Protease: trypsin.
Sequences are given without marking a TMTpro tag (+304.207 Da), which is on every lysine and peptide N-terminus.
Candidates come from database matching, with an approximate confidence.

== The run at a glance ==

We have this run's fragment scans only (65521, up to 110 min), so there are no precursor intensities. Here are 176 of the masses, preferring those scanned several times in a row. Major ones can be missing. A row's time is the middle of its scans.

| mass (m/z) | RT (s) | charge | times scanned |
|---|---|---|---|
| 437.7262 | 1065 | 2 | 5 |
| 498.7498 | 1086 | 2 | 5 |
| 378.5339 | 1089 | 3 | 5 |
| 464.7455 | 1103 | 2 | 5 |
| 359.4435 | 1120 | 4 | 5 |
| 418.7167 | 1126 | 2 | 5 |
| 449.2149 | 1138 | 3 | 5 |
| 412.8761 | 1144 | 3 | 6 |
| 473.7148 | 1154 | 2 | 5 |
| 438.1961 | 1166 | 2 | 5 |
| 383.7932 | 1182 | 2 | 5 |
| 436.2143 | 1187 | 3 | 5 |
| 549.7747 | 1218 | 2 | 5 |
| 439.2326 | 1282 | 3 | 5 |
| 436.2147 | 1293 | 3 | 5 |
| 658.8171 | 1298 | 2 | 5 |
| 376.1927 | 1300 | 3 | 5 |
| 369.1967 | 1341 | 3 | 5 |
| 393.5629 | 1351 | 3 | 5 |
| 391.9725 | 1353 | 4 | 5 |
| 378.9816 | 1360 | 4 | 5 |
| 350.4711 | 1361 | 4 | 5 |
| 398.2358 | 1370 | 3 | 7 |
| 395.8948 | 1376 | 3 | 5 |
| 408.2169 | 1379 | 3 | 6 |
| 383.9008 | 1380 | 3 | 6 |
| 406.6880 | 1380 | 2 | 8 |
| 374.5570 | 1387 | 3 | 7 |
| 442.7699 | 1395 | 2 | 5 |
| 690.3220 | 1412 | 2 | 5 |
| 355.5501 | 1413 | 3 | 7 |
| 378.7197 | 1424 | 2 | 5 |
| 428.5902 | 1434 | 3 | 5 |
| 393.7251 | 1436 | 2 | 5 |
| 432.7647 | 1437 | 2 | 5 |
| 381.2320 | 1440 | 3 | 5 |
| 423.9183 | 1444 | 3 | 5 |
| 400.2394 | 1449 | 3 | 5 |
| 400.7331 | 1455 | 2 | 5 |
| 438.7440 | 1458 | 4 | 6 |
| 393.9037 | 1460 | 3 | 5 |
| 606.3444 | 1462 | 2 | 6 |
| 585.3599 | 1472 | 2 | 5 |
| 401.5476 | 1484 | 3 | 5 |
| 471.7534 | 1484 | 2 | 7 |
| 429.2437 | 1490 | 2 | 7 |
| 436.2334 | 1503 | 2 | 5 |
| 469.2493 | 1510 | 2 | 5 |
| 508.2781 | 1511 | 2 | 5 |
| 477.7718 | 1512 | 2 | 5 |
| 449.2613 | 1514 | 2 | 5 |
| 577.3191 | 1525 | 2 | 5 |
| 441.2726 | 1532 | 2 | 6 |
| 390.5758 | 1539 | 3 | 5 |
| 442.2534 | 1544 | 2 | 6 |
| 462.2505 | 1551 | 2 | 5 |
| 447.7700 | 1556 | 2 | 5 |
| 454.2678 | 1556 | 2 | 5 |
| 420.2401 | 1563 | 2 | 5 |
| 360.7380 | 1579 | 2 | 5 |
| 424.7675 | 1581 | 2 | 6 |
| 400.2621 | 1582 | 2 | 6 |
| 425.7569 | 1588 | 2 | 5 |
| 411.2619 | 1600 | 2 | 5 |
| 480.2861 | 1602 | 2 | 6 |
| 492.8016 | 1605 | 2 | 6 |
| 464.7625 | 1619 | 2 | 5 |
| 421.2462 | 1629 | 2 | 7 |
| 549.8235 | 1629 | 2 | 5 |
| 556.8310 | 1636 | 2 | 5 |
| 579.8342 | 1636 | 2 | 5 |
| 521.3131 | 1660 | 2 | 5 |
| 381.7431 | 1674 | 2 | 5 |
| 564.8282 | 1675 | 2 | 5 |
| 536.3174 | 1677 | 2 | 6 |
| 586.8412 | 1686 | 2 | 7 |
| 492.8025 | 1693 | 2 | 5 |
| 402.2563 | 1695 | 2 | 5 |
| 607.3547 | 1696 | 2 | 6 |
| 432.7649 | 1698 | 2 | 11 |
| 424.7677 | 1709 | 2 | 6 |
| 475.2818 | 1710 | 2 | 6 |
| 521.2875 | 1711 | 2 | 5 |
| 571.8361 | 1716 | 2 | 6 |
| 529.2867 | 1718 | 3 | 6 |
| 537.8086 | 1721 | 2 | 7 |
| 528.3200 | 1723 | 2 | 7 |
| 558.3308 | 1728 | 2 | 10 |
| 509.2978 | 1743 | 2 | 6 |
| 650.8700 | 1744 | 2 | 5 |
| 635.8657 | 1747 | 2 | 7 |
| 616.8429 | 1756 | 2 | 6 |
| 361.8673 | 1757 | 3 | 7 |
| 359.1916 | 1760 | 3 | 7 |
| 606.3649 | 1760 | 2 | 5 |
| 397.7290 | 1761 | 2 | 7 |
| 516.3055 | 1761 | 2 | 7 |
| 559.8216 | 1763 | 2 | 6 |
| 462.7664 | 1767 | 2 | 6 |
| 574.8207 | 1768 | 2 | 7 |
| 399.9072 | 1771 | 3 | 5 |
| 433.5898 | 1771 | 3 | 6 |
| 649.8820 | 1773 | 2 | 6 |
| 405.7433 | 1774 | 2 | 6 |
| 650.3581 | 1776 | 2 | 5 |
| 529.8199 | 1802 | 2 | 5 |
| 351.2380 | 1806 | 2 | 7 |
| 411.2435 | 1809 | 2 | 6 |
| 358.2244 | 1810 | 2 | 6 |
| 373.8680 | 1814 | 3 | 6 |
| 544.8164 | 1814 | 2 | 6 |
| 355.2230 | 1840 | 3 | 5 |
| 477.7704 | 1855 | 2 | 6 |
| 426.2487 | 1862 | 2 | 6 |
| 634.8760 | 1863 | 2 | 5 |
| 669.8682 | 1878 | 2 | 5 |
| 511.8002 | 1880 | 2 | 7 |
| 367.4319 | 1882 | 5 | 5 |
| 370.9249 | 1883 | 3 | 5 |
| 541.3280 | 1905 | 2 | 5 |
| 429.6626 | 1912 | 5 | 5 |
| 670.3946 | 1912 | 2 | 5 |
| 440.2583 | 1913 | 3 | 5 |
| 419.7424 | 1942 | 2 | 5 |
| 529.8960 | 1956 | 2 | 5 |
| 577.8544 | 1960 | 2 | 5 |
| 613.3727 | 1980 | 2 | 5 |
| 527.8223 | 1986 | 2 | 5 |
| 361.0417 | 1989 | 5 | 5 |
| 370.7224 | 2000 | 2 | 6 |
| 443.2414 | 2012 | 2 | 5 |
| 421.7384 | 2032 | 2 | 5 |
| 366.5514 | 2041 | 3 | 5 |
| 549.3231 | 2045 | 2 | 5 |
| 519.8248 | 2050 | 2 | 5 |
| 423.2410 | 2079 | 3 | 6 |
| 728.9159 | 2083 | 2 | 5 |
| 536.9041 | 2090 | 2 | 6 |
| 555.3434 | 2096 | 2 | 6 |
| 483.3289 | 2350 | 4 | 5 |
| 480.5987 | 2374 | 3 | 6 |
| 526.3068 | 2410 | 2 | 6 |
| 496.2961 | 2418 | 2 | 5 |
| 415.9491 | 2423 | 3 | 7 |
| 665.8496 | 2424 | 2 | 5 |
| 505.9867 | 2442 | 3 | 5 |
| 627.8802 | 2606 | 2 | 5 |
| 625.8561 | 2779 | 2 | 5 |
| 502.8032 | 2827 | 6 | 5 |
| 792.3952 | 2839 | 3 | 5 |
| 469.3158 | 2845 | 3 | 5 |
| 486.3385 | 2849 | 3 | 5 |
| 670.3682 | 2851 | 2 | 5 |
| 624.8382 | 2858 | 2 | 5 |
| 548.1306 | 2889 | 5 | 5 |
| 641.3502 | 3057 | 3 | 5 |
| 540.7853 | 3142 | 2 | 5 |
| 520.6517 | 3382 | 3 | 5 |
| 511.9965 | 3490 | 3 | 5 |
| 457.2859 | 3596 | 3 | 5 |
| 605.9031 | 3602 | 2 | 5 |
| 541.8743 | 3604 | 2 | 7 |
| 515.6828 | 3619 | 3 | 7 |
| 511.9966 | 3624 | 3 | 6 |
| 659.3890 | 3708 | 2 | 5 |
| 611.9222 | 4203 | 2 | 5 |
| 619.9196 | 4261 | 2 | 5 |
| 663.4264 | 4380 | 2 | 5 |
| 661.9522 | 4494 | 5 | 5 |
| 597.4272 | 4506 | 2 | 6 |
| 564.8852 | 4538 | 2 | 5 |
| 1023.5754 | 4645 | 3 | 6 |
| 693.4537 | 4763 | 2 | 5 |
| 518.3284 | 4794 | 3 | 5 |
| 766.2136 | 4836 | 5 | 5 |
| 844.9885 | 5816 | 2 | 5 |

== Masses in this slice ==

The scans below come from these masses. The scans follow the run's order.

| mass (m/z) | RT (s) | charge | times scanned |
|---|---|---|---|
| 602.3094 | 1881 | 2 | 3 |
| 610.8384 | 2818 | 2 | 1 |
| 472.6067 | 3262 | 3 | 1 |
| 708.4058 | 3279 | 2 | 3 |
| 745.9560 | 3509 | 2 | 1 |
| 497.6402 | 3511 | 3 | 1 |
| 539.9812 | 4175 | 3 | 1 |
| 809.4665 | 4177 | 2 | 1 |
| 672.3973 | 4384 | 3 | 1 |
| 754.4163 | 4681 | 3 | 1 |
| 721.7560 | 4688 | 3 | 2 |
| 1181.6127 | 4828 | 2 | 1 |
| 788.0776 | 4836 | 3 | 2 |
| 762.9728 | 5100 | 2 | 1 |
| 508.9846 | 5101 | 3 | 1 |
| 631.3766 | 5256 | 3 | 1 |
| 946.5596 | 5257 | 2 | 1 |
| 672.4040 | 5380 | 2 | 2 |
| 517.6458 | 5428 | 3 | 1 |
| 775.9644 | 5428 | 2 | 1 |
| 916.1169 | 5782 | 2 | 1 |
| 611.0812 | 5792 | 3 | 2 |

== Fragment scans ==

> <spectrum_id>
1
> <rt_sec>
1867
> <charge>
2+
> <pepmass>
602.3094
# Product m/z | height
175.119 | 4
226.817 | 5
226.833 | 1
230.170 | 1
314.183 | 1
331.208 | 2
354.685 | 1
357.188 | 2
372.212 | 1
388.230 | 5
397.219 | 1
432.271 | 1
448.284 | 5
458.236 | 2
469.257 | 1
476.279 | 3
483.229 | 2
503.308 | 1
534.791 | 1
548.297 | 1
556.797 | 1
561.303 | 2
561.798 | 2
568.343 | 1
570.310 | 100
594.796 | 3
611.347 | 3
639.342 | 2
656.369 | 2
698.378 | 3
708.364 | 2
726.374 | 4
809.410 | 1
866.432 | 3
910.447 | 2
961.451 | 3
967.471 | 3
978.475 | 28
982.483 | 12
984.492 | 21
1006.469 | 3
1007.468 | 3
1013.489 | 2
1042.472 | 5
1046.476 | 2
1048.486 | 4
Candidates, best first:
- GNYSM[Oxidation]GVR, probability 90%
Peaks accounted for: y(1) at 175.119; y(3)-NH3 at 314.183; y(3) at 331.208; a(2) at 448.284; b(2) at 476.279; precursor-CH4SO++ at 570.310; a(3) at 611.347; b(3) at 639.342; a(4) at 698.378; b(4)-H2O at 708.364; b(4) at 726.374; b(5)-CH4SO at 809.410; b(6)-CH4SO at 866.432

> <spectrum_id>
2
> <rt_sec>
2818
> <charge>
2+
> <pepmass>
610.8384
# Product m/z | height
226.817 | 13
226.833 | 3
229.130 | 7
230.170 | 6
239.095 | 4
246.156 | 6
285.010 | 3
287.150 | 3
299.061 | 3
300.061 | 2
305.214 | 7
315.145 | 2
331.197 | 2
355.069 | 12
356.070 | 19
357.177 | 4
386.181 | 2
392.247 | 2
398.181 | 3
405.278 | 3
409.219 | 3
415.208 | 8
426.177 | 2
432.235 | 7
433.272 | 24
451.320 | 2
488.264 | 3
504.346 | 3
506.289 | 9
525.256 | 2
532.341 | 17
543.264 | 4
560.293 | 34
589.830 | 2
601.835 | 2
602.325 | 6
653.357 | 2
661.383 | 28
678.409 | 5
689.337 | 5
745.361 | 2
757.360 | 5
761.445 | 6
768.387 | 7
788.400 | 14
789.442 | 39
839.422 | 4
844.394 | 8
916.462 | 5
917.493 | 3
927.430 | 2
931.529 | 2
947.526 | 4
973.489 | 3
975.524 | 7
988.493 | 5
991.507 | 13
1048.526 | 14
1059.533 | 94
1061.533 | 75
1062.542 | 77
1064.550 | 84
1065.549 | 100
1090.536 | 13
Candidates, best first:
- QVEQWAR, probability 99%
Peaks accounted for: y(2)-NH3 at 229.130; y(2) at 246.156; intact tag at 305.214; internal VEQ at 357.177; internal QWA at 386.181; a(1) at 405.278; y(3)-NH3 at 415.208; y(3) at 432.235; b(1) at 433.272; a(2) at 504.346; b(2) at 532.341; y(4)-NH3 at 543.264; y(4) at 560.293; precursor-H2O++ at 601.835; precursor-NH3++ at 602.325; b(3) at 661.383; y(5) at 689.337; a(4) at 761.445; y(6) at 788.400; b(4) at 789.442; a(5) at 947.526; b(5) at 975.524

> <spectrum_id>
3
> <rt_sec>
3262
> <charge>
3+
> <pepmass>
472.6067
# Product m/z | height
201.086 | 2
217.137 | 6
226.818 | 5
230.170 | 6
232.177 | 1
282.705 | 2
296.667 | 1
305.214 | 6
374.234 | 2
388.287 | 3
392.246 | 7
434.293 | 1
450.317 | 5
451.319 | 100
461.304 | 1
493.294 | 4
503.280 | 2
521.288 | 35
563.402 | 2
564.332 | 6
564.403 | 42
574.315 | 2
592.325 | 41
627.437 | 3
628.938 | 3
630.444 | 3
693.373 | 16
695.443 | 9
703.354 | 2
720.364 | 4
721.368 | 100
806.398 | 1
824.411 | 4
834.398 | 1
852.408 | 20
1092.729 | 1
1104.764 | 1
Candidates, best first:
- SEAEMLK, probability 99%
Peaks accounted for: internal EA at 201.086; y(2)++ at 282.705; intact tag at 305.214; b(1) at 392.246; y(1)-NH3 at 434.293; y(1) at 451.319; a(2) at 493.294; b(2)-H2O at 503.280; b(2) at 521.288; a(3) at 564.332; y(2) at 564.403; b(3)-H2O at 574.315; b(3) at 592.325; a(4) at 693.373; y(3) at 695.443; b(4)-H2O at 703.354; b(4) at 721.368; a(5) at 824.411; b(5)-H2O at 834.398; b(5) at 852.408

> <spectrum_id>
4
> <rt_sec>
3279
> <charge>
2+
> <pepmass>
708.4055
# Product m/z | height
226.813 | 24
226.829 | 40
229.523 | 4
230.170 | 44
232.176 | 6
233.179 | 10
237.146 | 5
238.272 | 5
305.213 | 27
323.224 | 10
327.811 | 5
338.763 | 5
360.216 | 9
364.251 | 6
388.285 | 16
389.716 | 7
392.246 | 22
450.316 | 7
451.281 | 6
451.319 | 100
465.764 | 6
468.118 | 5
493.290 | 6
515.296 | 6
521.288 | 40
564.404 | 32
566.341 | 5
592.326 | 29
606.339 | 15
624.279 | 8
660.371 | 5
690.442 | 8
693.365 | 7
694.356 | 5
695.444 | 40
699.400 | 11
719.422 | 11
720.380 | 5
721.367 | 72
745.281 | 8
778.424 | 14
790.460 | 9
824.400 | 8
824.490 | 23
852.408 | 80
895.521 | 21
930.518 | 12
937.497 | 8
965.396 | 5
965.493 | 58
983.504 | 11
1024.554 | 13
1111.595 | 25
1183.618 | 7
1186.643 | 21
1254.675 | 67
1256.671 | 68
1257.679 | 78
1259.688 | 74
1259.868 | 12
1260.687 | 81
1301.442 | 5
Same neutral mass as scan 3, in a different charge state and at about the same time. The peaks in common include that scan's b(1), b(2), b(3), b(4), b(5), y(1), y(2) and y(3).
Candidates, best first:
- SEAEMLK, probability 99%
Peaks accounted for: intact tag at 305.213; a(1) at 364.251; b(1) at 392.246; y(1) at 451.319; a(2) at 493.290; b(2) at 521.288; y(2) at 564.404; b(3) at 592.326; y(3) at 695.444; precursor-H2O++ at 699.400; b(4) at 721.367; y(4) at 824.490; b(5) at 852.408; y(5) at 895.521; a(6) at 937.497; b(6) at 965.493

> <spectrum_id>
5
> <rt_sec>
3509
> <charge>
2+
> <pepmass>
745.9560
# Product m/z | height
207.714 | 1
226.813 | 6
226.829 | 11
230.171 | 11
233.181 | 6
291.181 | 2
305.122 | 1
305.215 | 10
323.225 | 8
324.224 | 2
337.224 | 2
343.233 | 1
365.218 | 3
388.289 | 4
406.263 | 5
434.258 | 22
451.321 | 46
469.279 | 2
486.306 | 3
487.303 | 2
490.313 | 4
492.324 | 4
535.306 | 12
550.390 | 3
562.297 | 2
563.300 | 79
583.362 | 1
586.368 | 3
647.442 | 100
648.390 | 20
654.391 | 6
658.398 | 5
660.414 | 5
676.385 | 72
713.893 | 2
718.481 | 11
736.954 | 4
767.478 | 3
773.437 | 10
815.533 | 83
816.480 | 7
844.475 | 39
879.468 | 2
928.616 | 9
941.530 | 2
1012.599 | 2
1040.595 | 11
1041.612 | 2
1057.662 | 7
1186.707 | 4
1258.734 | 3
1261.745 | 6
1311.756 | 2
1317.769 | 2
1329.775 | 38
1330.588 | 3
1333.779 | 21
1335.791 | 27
Candidates, best first:
- EELPAPVK, probability 99%
Peaks accounted for: intact tag at 305.215; internal PAPV at 365.218; a(1) at 406.263; b(1) at 434.258; y(1) at 451.321; a(2) at 535.306; y(2) at 550.390; b(2) at 563.300; y(3) at 647.442; a(3) at 648.390; b(3) at 676.385; y(4) at 718.481; precursor-H2O++ at 736.954; b(4) at 773.437; y(5) at 815.533; a(5) at 816.480; b(5) at 844.475; y(6) at 928.616; b(6) at 941.530; a(7) at 1012.599; b(7) at 1040.595; y(7) at 1057.662

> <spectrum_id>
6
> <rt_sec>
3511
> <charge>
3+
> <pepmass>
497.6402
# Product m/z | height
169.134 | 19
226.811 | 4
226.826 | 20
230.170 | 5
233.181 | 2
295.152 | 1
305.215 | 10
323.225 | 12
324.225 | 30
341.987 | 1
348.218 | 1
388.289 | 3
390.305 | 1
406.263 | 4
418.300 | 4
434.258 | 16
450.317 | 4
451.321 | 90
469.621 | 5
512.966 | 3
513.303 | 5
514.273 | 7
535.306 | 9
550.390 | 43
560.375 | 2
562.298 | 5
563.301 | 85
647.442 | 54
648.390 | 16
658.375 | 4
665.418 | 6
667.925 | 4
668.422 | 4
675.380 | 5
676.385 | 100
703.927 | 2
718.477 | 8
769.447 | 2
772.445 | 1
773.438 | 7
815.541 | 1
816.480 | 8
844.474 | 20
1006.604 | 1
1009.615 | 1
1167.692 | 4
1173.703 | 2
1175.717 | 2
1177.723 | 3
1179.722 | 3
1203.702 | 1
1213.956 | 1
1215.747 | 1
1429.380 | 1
The same neutral mass as scan 5, at another charge and at about the same time. The peaks in common include scan 5's b(2), b(3), b(4), b(5), y(1), y(2), y(3) and y(4).
Candidates, best first:
- EELPAPVK, probability 99%
Peaks accounted for: intact tag at 305.215; y(3)++ at 324.225; a(1) at 406.263; b(1) at 434.258; y(1) at 451.321; a(2) at 535.306; y(2) at 550.390; b(2) at 563.301; y(3) at 647.442; a(3) at 648.390; b(3)-H2O at 658.375; b(3) at 676.385; y(4) at 718.477; b(4) at 773.438; a(5) at 816.480; b(5) at 844.474

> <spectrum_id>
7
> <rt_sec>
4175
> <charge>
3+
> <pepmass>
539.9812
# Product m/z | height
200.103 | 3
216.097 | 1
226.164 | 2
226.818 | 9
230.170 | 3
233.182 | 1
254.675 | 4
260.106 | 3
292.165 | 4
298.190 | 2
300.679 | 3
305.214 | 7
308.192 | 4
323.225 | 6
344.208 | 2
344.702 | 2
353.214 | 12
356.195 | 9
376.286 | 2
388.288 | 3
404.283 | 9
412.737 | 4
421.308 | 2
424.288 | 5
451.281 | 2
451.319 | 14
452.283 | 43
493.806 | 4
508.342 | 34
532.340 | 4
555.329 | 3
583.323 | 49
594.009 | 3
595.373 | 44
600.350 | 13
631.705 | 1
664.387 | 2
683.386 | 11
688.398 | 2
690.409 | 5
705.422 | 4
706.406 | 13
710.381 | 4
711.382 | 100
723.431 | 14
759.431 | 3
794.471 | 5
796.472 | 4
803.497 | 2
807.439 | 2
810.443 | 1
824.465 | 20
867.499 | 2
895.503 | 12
Candidates, best first:
- FMQLAQSGK, probability 99%
Peaks accounted for: internal AQ at 200.103; internal QS at 216.097; y(1)++ at 226.164; y(2)++ at 254.675; internal MQ at 260.106; y(3)++ at 298.190; intact tag at 305.214; y(4)-H2O++ at 353.214; a(1) at 424.288; y(1) at 451.319; b(1) at 452.283; y(2) at 508.342; a(2) at 555.329; b(2) at 583.323; y(3) at 595.373; a(3) at 683.386; y(4)-H2O at 705.422; y(4)-NH3 at 706.406; b(3) at 711.382; y(4) at 723.431; y(5) at 794.471; a(4) at 796.472; b(4)-NH3 at 807.439; b(4) at 824.465; b(5) at 895.503

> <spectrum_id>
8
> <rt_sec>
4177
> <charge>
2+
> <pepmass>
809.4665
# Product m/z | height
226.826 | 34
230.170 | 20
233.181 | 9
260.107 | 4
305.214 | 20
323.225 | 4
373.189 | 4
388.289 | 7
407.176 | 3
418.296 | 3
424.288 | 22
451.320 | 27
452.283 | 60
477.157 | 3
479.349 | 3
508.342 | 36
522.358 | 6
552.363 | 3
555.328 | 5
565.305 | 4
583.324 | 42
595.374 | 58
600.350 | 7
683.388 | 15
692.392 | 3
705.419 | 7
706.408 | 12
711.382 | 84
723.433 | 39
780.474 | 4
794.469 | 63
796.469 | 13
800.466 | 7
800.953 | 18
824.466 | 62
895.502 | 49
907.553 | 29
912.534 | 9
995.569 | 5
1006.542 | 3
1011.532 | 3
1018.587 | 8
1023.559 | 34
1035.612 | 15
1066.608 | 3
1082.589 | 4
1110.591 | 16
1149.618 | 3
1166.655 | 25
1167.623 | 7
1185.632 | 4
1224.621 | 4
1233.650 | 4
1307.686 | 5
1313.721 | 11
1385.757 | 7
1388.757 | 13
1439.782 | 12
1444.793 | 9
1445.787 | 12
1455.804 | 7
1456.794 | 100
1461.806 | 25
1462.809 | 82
Same neutral mass as scan 7, in a different charge state and at about the same time. The peaks in common include that scan's b(3), b(4), b(5), y(1), y(2), y(3), y(4) and y(5).
Candidates, best first:
- FMQLAQSGK, probability 99%
Peaks accounted for: internal MQ at 260.107; intact tag at 305.214; internal MQL at 373.189; a(1) at 424.288; y(1) at 451.320; b(1) at 452.283; y(2) at 508.342; a(2) at 555.328; b(2) at 583.324; y(3) at 595.374; a(3) at 683.388; y(4)-H2O at 705.419; y(4)-NH3 at 706.408; b(3) at 711.382; y(4) at 723.433; y(5) at 794.469; a(4) at 796.469; precursor-H2O++ at 800.466; precursor-NH3++ at 800.953; b(4) at 824.466; b(5) at 895.502; y(6) at 907.553; a(6) at 995.569; b(6)-NH3 at 1006.542; y(7)-NH3 at 1018.587; b(6) at 1023.559; y(7) at 1035.612; b(7) at 1110.591; y(8) at 1166.655; b(8) at 1167.623

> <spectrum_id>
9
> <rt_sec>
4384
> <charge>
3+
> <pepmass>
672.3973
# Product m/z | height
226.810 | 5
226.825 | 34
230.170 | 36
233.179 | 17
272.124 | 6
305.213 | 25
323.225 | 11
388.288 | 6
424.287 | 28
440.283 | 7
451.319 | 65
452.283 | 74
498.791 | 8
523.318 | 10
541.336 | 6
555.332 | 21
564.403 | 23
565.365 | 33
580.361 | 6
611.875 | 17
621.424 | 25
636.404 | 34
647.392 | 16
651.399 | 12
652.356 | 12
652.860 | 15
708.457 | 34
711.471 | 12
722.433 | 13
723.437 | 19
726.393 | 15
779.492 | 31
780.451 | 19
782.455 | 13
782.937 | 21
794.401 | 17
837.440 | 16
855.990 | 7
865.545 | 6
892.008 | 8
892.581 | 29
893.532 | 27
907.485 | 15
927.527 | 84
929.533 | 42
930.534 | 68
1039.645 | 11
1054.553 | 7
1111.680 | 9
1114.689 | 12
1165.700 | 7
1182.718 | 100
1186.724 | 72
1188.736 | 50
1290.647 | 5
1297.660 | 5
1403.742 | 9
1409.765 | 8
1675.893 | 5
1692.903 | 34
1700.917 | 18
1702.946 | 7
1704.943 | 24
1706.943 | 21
Candidates, best first:
- FHTIFWPAFLK, probability 95%
Peaks accounted for: intact tag at 305.213; a(1) at 424.287; y(5)++ at 440.283; y(1) at 451.319; b(1) at 452.283; y(2) at 564.403; b(8)++ at 652.860; y(3) at 711.471; b(9)++ at 726.393; y(10)++ at 782.455; b(10)++ at 782.937
Probably co-isolated: FLASGLK/2 at m/z 672.43, with b(2) at 565.365; y(3) at 621.424; b(3) at 636.404; y(4) at 708.457; b(4) at 723.437; y(5) at 779.492; y(6) at 892.581

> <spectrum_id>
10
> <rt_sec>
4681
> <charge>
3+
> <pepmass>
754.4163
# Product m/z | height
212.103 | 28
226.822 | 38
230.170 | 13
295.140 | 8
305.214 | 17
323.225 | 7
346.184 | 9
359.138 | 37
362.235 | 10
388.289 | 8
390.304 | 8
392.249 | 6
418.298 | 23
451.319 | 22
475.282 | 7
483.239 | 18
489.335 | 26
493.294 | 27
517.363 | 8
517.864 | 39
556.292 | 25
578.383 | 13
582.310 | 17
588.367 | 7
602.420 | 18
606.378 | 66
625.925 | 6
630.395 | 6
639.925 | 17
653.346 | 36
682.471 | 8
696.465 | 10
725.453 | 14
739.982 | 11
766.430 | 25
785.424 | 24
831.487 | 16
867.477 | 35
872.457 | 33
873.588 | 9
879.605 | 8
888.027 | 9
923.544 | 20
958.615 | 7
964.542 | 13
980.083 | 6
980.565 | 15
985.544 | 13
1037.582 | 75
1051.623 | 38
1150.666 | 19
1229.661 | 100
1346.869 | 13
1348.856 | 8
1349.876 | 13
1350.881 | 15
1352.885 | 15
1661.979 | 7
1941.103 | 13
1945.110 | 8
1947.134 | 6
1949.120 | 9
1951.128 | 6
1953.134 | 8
Candidates, best first:
- STIFPNM[Oxidation]IGLTIAVHNGR, probability 99%
Peaks accounted for: intact tag at 305.214; y(3) at 346.184; internal PNM[Oxidation] at 359.138; b(1) at 392.249; b(2)-H2O at 475.282; y(4) at 483.239; b(2) at 493.294; a(3) at 578.383; y(5) at 582.310; b(3)-H2O at 588.367; b(3) at 606.378; y(6) at 653.346; y(7) at 766.430; y(8) at 867.477; b(6) at 964.542; y(9) at 980.565; y(10) at 1037.582; y(11) at 1150.666
Probably co-isolated: LAIKPFISPASNQIR/3 at m/z 755.13, with b(2) at 489.335; b(3) at 602.420; y(7) at 785.424; y(8) at 872.457; y(9) at 985.544; y(11) at 1229.661

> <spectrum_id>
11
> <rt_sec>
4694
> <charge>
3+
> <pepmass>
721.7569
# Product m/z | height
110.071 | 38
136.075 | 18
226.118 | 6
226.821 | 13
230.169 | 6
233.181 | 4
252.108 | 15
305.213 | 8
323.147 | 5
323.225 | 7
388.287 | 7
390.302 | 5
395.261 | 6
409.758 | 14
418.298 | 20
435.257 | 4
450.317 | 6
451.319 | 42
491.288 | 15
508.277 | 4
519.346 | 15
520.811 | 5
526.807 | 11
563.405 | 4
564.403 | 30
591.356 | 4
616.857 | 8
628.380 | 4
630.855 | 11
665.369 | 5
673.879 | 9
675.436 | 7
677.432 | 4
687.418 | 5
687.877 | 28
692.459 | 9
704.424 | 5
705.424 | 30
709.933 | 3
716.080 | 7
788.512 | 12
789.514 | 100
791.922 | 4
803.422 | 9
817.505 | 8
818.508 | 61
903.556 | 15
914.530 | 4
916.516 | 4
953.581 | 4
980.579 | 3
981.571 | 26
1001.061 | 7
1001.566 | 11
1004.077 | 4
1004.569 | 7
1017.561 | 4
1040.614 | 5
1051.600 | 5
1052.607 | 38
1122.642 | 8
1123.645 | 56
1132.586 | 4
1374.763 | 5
Candidates, best first:
- ITWLYAAHNPQLK, probability 99%
Peaks accounted for: imm(H) at 110.071; imm(Y) at 136.075; internal PQ at 226.118; internal HN at 252.108; intact tag at 305.213; internal AHN at 323.147; a(1) at 390.302; y(4)++ at 395.261; b(1) at 418.298; y(1) at 451.319; b(2) at 519.346; y(6)++ at 520.811; y(2) at 564.403; b(8)++ at 630.855; y(3)-NH3 at 675.436; a(3) at 677.432; b(3)-H2O at 687.418; b(9)++ at 687.877; y(3) at 692.459; b(3) at 705.424; precursor-NH3+++ at 716.080; y(4) at 789.514; b(11)-NH3++ at 791.922; b(4) at 818.508; y(5) at 903.556; a(5) at 953.581; b(5) at 981.571; y(6) at 1040.614; b(6) at 1052.607; b(7) at 1123.645

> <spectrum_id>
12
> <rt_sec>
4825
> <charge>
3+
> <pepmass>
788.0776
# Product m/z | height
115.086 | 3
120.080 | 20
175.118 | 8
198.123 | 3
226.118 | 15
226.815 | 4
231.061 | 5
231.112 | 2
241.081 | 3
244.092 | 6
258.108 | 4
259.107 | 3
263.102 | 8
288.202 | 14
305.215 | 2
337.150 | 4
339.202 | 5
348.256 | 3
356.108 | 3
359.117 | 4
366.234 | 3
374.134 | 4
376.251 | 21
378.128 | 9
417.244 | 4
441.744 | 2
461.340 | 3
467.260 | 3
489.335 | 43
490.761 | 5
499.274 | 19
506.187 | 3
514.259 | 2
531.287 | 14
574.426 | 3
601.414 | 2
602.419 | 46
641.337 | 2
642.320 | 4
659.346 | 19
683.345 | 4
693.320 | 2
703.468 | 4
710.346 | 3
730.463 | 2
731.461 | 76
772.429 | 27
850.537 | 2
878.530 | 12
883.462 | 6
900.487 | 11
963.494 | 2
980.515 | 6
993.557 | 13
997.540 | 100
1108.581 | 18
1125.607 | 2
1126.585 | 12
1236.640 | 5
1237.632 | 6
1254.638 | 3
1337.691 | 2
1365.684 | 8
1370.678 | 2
Candidates, best first:
- ALLEFDDQEPQLQNEIR, probability 99%
Peaks accounted for: imm(F) at 120.080; y(1) at 175.118; internal PQ-CO at 198.123; internal PQ at 226.118; internal DD at 231.061; internal DQ at 244.092; internal QE at 258.108; internal FD at 263.102; y(2) at 288.202; intact tag at 305.215; internal PQL at 339.202; a(1) at 348.256; internal DDQ at 359.117; b(1) at 376.251; internal FDD at 378.128; y(3) at 417.244; y(7)-H2O++ at 441.744; a(2) at 461.340; internal PQLQ at 467.260; b(2) at 489.335; y(8)-NH3++ at 490.761; y(8)++ at 499.274; internal FDDQ at 506.187; y(4)-NH3 at 514.259; y(4) at 531.287; a(3) at 574.426; b(3) at 602.419; y(5)-H2O at 641.337; y(5)-NH3 at 642.320; y(5) at 659.346; a(4) at 703.468; internal PQLQNE at 710.346; b(4) at 731.461; y(6) at 772.429; a(5) at 850.537; b(5) at 878.530; y(7)-NH3 at 883.462; y(7) at 900.487; y(8)-NH3 at 980.515; b(6) at 993.557; y(8) at 997.540; b(7) at 1108.581; y(9) at 1126.585; b(8) at 1236.640; y(10) at 1254.638; a(9) at 1337.691; b(9) at 1365.684

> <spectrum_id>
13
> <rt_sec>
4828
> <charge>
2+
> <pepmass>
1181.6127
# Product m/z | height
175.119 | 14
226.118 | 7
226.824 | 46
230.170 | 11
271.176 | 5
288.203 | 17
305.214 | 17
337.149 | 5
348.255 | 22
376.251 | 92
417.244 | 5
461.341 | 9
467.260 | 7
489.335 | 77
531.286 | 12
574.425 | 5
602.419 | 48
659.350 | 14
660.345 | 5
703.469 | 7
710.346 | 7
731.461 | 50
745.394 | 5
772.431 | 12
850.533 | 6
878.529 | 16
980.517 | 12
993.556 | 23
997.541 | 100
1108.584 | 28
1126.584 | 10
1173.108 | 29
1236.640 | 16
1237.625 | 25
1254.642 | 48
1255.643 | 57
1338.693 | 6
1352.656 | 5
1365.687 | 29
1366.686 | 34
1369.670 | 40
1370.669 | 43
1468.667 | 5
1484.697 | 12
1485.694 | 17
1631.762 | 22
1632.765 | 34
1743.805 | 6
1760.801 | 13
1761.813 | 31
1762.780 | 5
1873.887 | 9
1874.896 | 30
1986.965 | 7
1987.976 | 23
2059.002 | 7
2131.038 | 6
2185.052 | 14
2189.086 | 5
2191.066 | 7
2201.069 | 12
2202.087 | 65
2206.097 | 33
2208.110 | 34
The same neutral mass as scan 12, in a different charge state and at about the same time. The peaks in common include scan 12's y(2), y(3), y(4), y(5), y(6), y(8), y(9) and y(10).
Candidates, best first:
- ALLEFDDQEPQLQNEIR, probability 99%
Peaks accounted for: y(1) at 175.119; internal PQ at 226.118; y(2)-NH3 at 271.176; y(2) at 288.203; intact tag at 305.214; a(1) at 348.255; b(1) at 376.251; y(3) at 417.244; a(2) at 461.341; internal PQLQ at 467.260; b(2) at 489.335; y(4) at 531.286; a(3) at 574.425; b(3) at 602.419; y(5) at 659.350; a(4) at 703.469; internal PQLQNE at 710.346; b(4) at 731.461; y(6) at 772.431; a(5) at 850.533; b(5) at 878.529; y(8)-NH3 at 980.517; b(6) at 993.556; y(8) at 997.541; b(7) at 1108.584; y(9) at 1126.584; precursor-NH3++ at 1173.108; b(8) at 1236.640; y(10)-NH3 at 1237.625; y(10) at 1254.642; y(10) M+1 at 1255.643; b(9) at 1365.687; b(9) M+1 at 1366.686; y(11) at 1369.670; y(11) M+1 at 1370.669; y(12) at 1484.697; y(12) M+1 at 1485.694; y(13) at 1631.762; y(13) M+1 at 1632.765; y(14) at 1760.801; y(15) at 1873.887; y(16) at 1986.965

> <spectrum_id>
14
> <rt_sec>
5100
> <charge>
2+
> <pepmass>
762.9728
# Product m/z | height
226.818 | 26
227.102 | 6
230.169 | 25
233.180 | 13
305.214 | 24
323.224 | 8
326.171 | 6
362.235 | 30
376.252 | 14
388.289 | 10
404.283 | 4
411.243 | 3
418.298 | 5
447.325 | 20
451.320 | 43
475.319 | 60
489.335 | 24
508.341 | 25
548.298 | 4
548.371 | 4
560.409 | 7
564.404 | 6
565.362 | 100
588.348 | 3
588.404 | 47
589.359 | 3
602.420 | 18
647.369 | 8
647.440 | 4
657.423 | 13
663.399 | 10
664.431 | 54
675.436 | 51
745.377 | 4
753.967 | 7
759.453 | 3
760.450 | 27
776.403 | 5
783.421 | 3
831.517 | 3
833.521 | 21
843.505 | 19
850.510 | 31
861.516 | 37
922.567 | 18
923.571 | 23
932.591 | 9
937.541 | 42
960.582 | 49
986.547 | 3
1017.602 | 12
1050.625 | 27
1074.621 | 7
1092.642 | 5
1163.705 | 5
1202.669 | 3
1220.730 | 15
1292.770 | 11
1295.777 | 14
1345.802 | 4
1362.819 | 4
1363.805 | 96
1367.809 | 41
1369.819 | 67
Candidates, best first:
- GILSWVGGK, probability 99%
Peaks accounted for: intact tag at 305.214; b(1) at 362.235; a(2) at 447.325; y(1) at 451.320; b(2) at 475.319; y(2) at 508.341; a(3) at 560.409; y(3) at 565.362; b(3) at 588.404; a(4) at 647.440; b(4)-H2O at 657.423; y(4) at 664.431; b(4) at 675.436; precursor-H2O++ at 753.967; a(5) at 833.521; b(5)-H2O at 843.505; y(5) at 850.510; b(5) at 861.516; a(6) at 932.591; y(6) at 937.541; b(6) at 960.582; b(7) at 1017.602; y(7) at 1050.625; b(8) at 1074.621; y(8) at 1163.705

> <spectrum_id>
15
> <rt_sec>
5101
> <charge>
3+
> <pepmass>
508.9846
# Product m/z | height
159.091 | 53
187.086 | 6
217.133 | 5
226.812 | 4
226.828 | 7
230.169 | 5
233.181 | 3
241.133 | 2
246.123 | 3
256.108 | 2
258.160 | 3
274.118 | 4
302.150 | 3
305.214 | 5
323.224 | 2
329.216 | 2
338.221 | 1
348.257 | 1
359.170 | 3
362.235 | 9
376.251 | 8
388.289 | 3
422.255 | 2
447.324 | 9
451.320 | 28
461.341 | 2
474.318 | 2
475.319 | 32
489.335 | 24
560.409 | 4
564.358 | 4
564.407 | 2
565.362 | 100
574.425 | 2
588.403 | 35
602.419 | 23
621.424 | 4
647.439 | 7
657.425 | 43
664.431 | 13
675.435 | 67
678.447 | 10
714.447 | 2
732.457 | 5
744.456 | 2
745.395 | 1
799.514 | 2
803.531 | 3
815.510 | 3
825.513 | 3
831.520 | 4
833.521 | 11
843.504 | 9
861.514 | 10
The same neutral mass as scan 14, in a different charge state and at about the same time. The peaks in common include scan 14's b(1), b(2), b(3), b(4), b(5), y(1), y(3) and y(4).
Candidates, best first:
- GILSWVGGK, probability 99%
Peaks accounted for: imm(W) at 159.091; internal SW-CO at 246.123; internal SW-H2O at 256.108; internal SW at 274.118; intact tag at 305.214; b(1) at 362.235; a(2) at 447.324; y(1) at 451.320; b(2) at 475.319; a(3) at 560.409; y(3) at 565.362; b(3) at 588.403; a(4) at 647.439; b(4)-H2O at 657.425; y(4) at 664.431; b(4) at 675.435; a(5) at 833.521; b(5)-H2O at 843.504; b(5) at 861.514
Probably co-isolated: ALIPFGGIK/3 at m/z 508.67, with b(2) at 489.335; y(2) at 564.407; b(3) at 602.419; y(3) at 621.424; y(4) at 678.447; y(5) at 825.513

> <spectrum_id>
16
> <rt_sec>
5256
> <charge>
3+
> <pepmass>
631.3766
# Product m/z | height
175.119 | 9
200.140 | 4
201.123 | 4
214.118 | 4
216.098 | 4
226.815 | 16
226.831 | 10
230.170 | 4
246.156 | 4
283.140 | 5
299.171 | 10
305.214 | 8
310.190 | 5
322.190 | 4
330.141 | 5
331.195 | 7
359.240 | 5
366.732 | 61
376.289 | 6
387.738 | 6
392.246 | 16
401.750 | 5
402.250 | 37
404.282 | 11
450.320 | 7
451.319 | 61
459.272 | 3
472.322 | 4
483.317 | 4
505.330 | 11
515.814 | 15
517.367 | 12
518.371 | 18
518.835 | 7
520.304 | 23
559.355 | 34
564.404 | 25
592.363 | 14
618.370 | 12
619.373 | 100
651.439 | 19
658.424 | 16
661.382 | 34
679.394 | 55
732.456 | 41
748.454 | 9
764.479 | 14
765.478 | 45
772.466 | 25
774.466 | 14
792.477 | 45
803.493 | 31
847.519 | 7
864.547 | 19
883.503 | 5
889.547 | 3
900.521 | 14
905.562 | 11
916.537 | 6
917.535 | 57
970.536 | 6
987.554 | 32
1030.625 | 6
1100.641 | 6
Candidates, best first:
- SISSLLSQNVSLLAR, probability 99%
Peaks accounted for: y(1) at 175.119; y(2) at 246.156; intact tag at 305.214; internal SQN at 330.141; y(3) at 359.240; b(1) at 392.246; y(4) at 472.322; b(2) at 505.330; y(5) at 559.355; b(3) at 592.363; y(6) at 658.424; b(4)-H2O at 661.382; b(4) at 679.394; a(5) at 764.479; y(7) at 772.466; b(5)-H2O at 774.466; b(5) at 792.477; y(8)-NH3 at 883.503; y(8) at 900.521; b(6) at 905.562; y(9)-NH3 at 970.536; y(9) at 987.554; y(10) at 1100.641

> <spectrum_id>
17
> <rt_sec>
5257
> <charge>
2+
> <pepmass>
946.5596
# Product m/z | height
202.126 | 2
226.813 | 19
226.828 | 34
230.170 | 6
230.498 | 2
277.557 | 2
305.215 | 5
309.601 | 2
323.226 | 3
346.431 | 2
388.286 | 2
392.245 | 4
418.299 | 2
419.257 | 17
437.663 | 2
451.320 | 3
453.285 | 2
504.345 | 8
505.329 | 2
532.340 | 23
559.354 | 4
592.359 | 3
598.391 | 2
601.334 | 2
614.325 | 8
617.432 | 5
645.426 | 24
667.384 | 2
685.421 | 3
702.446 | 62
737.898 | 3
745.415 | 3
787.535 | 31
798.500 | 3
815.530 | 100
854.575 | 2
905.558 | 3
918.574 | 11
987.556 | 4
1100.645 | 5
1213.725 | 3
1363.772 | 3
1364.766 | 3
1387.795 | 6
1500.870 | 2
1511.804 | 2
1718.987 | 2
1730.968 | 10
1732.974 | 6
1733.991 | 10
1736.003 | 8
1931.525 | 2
Same neutral mass as scan 16, in a different charge state and at about the same time. The peaks in common include that scan's b(1), b(2), b(3), b(6), y(5), y(9) and y(10).
Candidates, best first:
- SISSLLSQNVSLLAR, probability 90%
Peaks accounted for: intact tag at 305.215; b(1) at 392.245; b(2) at 505.329; y(5) at 559.354; b(3) at 592.359; b(6) at 905.558; y(9) at 987.556; y(10) at 1100.645; y(11) at 1213.725; y(13) at 1387.795; y(14) at 1500.870

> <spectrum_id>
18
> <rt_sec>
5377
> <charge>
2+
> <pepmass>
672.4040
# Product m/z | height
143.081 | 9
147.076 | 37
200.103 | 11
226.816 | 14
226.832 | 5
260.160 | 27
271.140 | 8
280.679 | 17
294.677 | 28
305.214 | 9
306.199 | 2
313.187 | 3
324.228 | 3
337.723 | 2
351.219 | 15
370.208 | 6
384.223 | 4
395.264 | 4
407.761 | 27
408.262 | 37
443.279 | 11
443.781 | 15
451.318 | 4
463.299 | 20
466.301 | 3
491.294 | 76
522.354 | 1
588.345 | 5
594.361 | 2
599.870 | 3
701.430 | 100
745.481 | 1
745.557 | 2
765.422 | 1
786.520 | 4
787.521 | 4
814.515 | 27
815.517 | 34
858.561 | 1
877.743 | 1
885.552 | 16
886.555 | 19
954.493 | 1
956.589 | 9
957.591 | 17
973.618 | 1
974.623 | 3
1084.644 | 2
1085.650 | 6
Candidates, best first:
- WPLIAAQLQ, probability 99%
Peaks accounted for: internal AA at 143.081; y(1) at 147.076; internal AQ at 200.103; y(2) at 260.160; internal AAQ at 271.140; intact tag at 305.214; internal AQL at 313.187; internal PLI at 324.228; y(3)-H2O at 370.208; internal IAAQ at 384.223; internal PLIA at 395.264; a(1) at 463.299; internal PLIAA at 466.301; b(1) at 491.294; b(2) at 588.345; internal PLIAAQ at 594.361; b(3) at 701.430; a(4) at 786.520; b(4) at 814.515; b(5) at 885.552; b(6) at 956.589; b(7) at 1084.644

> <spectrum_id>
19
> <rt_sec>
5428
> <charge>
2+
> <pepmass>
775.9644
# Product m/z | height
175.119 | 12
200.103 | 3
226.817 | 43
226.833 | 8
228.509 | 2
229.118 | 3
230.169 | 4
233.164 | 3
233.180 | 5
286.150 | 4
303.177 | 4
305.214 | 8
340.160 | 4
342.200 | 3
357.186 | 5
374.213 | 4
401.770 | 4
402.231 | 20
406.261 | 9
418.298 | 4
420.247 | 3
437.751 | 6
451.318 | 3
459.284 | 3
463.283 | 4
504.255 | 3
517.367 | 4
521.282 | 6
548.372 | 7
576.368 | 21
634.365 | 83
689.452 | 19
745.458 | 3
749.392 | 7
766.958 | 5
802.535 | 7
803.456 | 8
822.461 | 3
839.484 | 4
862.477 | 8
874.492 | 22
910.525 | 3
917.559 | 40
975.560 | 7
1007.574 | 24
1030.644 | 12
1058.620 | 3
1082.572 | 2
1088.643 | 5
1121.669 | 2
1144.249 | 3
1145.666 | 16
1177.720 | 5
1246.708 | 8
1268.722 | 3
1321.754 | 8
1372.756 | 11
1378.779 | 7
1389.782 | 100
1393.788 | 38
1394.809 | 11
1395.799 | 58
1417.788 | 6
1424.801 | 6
Candidates, best first:
- TGLILDIFAQR, probability 99%
Peaks accounted for: y(1) at 175.119; y(2)-NH3 at 286.150; y(2) at 303.177; intact tag at 305.214; internal ILD at 342.200; y(3)-NH3 at 357.186; y(3) at 374.213; b(1) at 406.261; b(2) at 463.283; y(4)-NH3 at 504.255; y(4) at 521.282; a(3) at 548.372; b(3) at 576.368; y(5) at 634.365; b(4) at 689.452; y(6) at 749.392; precursor-H2O++ at 766.958; b(5) at 802.535; y(7) at 862.477; b(6) at 917.559; y(8) at 975.560; b(7) at 1030.644; y(9) at 1088.643; y(10) at 1145.666; b(8) at 1177.720

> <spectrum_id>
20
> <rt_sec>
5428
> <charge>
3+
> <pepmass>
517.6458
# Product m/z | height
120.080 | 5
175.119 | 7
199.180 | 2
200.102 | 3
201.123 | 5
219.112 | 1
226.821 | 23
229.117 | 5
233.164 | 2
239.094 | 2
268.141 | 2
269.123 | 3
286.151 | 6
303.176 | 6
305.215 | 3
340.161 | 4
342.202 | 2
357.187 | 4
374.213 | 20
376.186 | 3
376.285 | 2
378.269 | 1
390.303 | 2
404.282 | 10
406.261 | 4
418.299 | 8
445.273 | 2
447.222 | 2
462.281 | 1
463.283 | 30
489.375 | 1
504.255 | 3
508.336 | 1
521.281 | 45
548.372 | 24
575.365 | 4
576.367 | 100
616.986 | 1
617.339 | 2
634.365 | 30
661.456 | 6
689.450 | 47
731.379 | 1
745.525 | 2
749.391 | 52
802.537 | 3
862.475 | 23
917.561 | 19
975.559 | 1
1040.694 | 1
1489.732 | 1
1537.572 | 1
The same neutral mass as scan 19, at another charge and at about the same time. Recurring here: that scan's y(1), y(2), y(3), y(4), y(5), y(6), y(7) and y(8).
Candidates, best first:
- TGLILDIFAQR, probability 99%
Peaks accounted for: imm(F) at 120.080; y(1) at 175.119; internal AQ at 200.102; internal LD-CO at 201.123; internal FA at 219.112; internal LD at 229.117; y(2)-NH3 at 286.151; y(2) at 303.176; intact tag at 305.215; internal ILD at 342.202; y(3)-NH3 at 357.187; y(3) at 374.213; internal DIF at 376.186; a(1) at 378.269; b(1) at 406.261; b(2)-H2O at 445.273; internal DIFA at 447.222; b(2) at 463.283; y(4)-NH3 at 504.255; y(4) at 521.281; a(3) at 548.372; b(3) at 576.367; y(5)-NH3 at 617.339; y(5) at 634.365; a(4) at 661.456; b(4) at 689.450; y(6)-H2O at 731.379; y(6) at 749.391; b(5) at 802.537; y(7) at 862.475; b(6) at 917.561; y(8) at 975.559

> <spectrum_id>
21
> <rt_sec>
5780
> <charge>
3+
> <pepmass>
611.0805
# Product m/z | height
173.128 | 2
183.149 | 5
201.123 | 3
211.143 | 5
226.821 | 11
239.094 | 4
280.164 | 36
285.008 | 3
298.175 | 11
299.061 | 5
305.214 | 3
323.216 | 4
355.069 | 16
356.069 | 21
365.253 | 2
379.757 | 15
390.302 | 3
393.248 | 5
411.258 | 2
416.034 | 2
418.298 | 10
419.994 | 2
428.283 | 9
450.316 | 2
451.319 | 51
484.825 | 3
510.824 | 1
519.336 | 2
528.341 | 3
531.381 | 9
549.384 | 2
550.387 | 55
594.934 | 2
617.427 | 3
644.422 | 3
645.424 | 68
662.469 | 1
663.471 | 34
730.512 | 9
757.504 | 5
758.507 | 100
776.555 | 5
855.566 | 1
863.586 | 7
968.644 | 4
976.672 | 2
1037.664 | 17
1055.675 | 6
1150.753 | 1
Candidates, best first:
- LLNLPLSILVK, probability 99%
Peaks accounted for: internal LS-CO at 173.128; internal LP-CO at 183.149; internal LS at 201.123; internal LP at 211.143; internal PLS-H2O at 280.164; internal PLS at 298.175; intact tag at 305.214; a(1) at 390.302; internal LPLS at 411.258; b(1) at 418.298; y(1) at 451.319; b(2) at 531.381; y(2) at 550.387; a(3) at 617.427; b(3) at 645.424; y(3) at 663.471; a(4) at 730.512; b(4) at 758.507; y(4) at 776.555; b(5) at 855.566; y(5) at 863.586; b(6) at 968.644; y(6) at 976.672; b(7)-H2O at 1037.664; b(7) at 1055.675; b(8)-H2O at 1150.753

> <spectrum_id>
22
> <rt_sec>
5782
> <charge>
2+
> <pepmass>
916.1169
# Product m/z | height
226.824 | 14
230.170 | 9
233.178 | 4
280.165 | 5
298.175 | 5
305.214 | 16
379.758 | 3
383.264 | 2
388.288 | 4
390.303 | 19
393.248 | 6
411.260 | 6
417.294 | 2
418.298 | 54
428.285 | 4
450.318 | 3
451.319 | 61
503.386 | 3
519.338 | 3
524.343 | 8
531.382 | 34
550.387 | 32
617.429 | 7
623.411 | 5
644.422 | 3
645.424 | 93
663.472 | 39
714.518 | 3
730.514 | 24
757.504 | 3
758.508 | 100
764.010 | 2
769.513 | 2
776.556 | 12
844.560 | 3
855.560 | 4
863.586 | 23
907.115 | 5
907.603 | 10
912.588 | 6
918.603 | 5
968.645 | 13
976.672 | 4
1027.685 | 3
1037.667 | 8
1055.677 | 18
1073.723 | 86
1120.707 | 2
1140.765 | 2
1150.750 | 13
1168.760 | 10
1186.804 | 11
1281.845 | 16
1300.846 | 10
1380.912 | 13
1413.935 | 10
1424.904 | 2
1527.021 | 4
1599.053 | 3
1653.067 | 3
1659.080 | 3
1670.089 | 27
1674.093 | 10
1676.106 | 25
The same neutral mass as scan 21, in a different charge state and at about the same time. The peaks in common include scan 21's b(6), b(7), y(1), y(2), y(3), y(4), y(5) and y(6).
Candidates, best first:
- LLNLPLSILVK, probability 99%
Peaks accounted for: internal PLS-H2O at 280.165; internal PLS at 298.175; intact tag at 305.214; a(1) at 390.303; internal LPLS at 411.260; b(1) at 418.298; y(1) at 451.319; a(2) at 503.386; internal PLSIL at 524.343; b(2) at 531.382; y(2) at 550.387; a(3) at 617.429; internal PLSILV at 623.411; b(3) at 645.424; y(3) at 663.472; a(4) at 730.514; b(4) at 758.508; y(4) at 776.556; b(5) at 855.560; y(5) at 863.586; precursor-H2O++ at 907.115; precursor-NH3++ at 907.603; b(6) at 968.645; y(6) at 976.672; a(7) at 1027.685; b(7)-H2O at 1037.667; b(7) at 1055.677; y(7) at 1073.723; a(8) at 1140.765; b(8)-H2O at 1150.750; b(8) at 1168.760; y(8) at 1186.804; b(9) at 1281.845; y(9) at 1300.846; b(10) at 1380.912; y(10) at 1413.935

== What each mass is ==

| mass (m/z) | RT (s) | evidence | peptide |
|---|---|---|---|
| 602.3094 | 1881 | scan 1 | GNYSM[Oxidation]GVR |
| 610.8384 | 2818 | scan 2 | QVEQWAR |
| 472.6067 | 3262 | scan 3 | SEAEMLK |
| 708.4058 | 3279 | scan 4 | SEAEMLK |
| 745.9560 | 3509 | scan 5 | EELPAPVK |
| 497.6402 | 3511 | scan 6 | EELPAPVK |
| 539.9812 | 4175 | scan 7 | FMQLAQSGK |
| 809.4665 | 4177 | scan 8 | FMQLAQSGK |
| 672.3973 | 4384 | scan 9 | FHTIFWPAFLK |
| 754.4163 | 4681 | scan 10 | STIFPNM[Oxidation]IGLTIAVHNGR |
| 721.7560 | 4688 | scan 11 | ITWLYAAHNPQLK |
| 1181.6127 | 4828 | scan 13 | ALLEFDDQEPQLQNEIR |
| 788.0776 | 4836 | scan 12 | ALLEFDDQEPQLQNEIR |
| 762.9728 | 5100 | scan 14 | GILSWVGGK |
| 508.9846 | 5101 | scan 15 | GILSWVGGK |
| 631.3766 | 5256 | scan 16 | SISSLLSQNVSLLAR |
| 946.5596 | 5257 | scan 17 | SISSLLSQNVSLLAR |
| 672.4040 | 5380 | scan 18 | WPLIAAQLQ |
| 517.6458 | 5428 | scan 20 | TGLILDIFAQR |
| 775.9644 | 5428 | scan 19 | TGLILDIFAQR |
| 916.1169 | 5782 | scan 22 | LLNLPLSILVK |
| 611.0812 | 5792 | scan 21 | LLNLPLSILVK |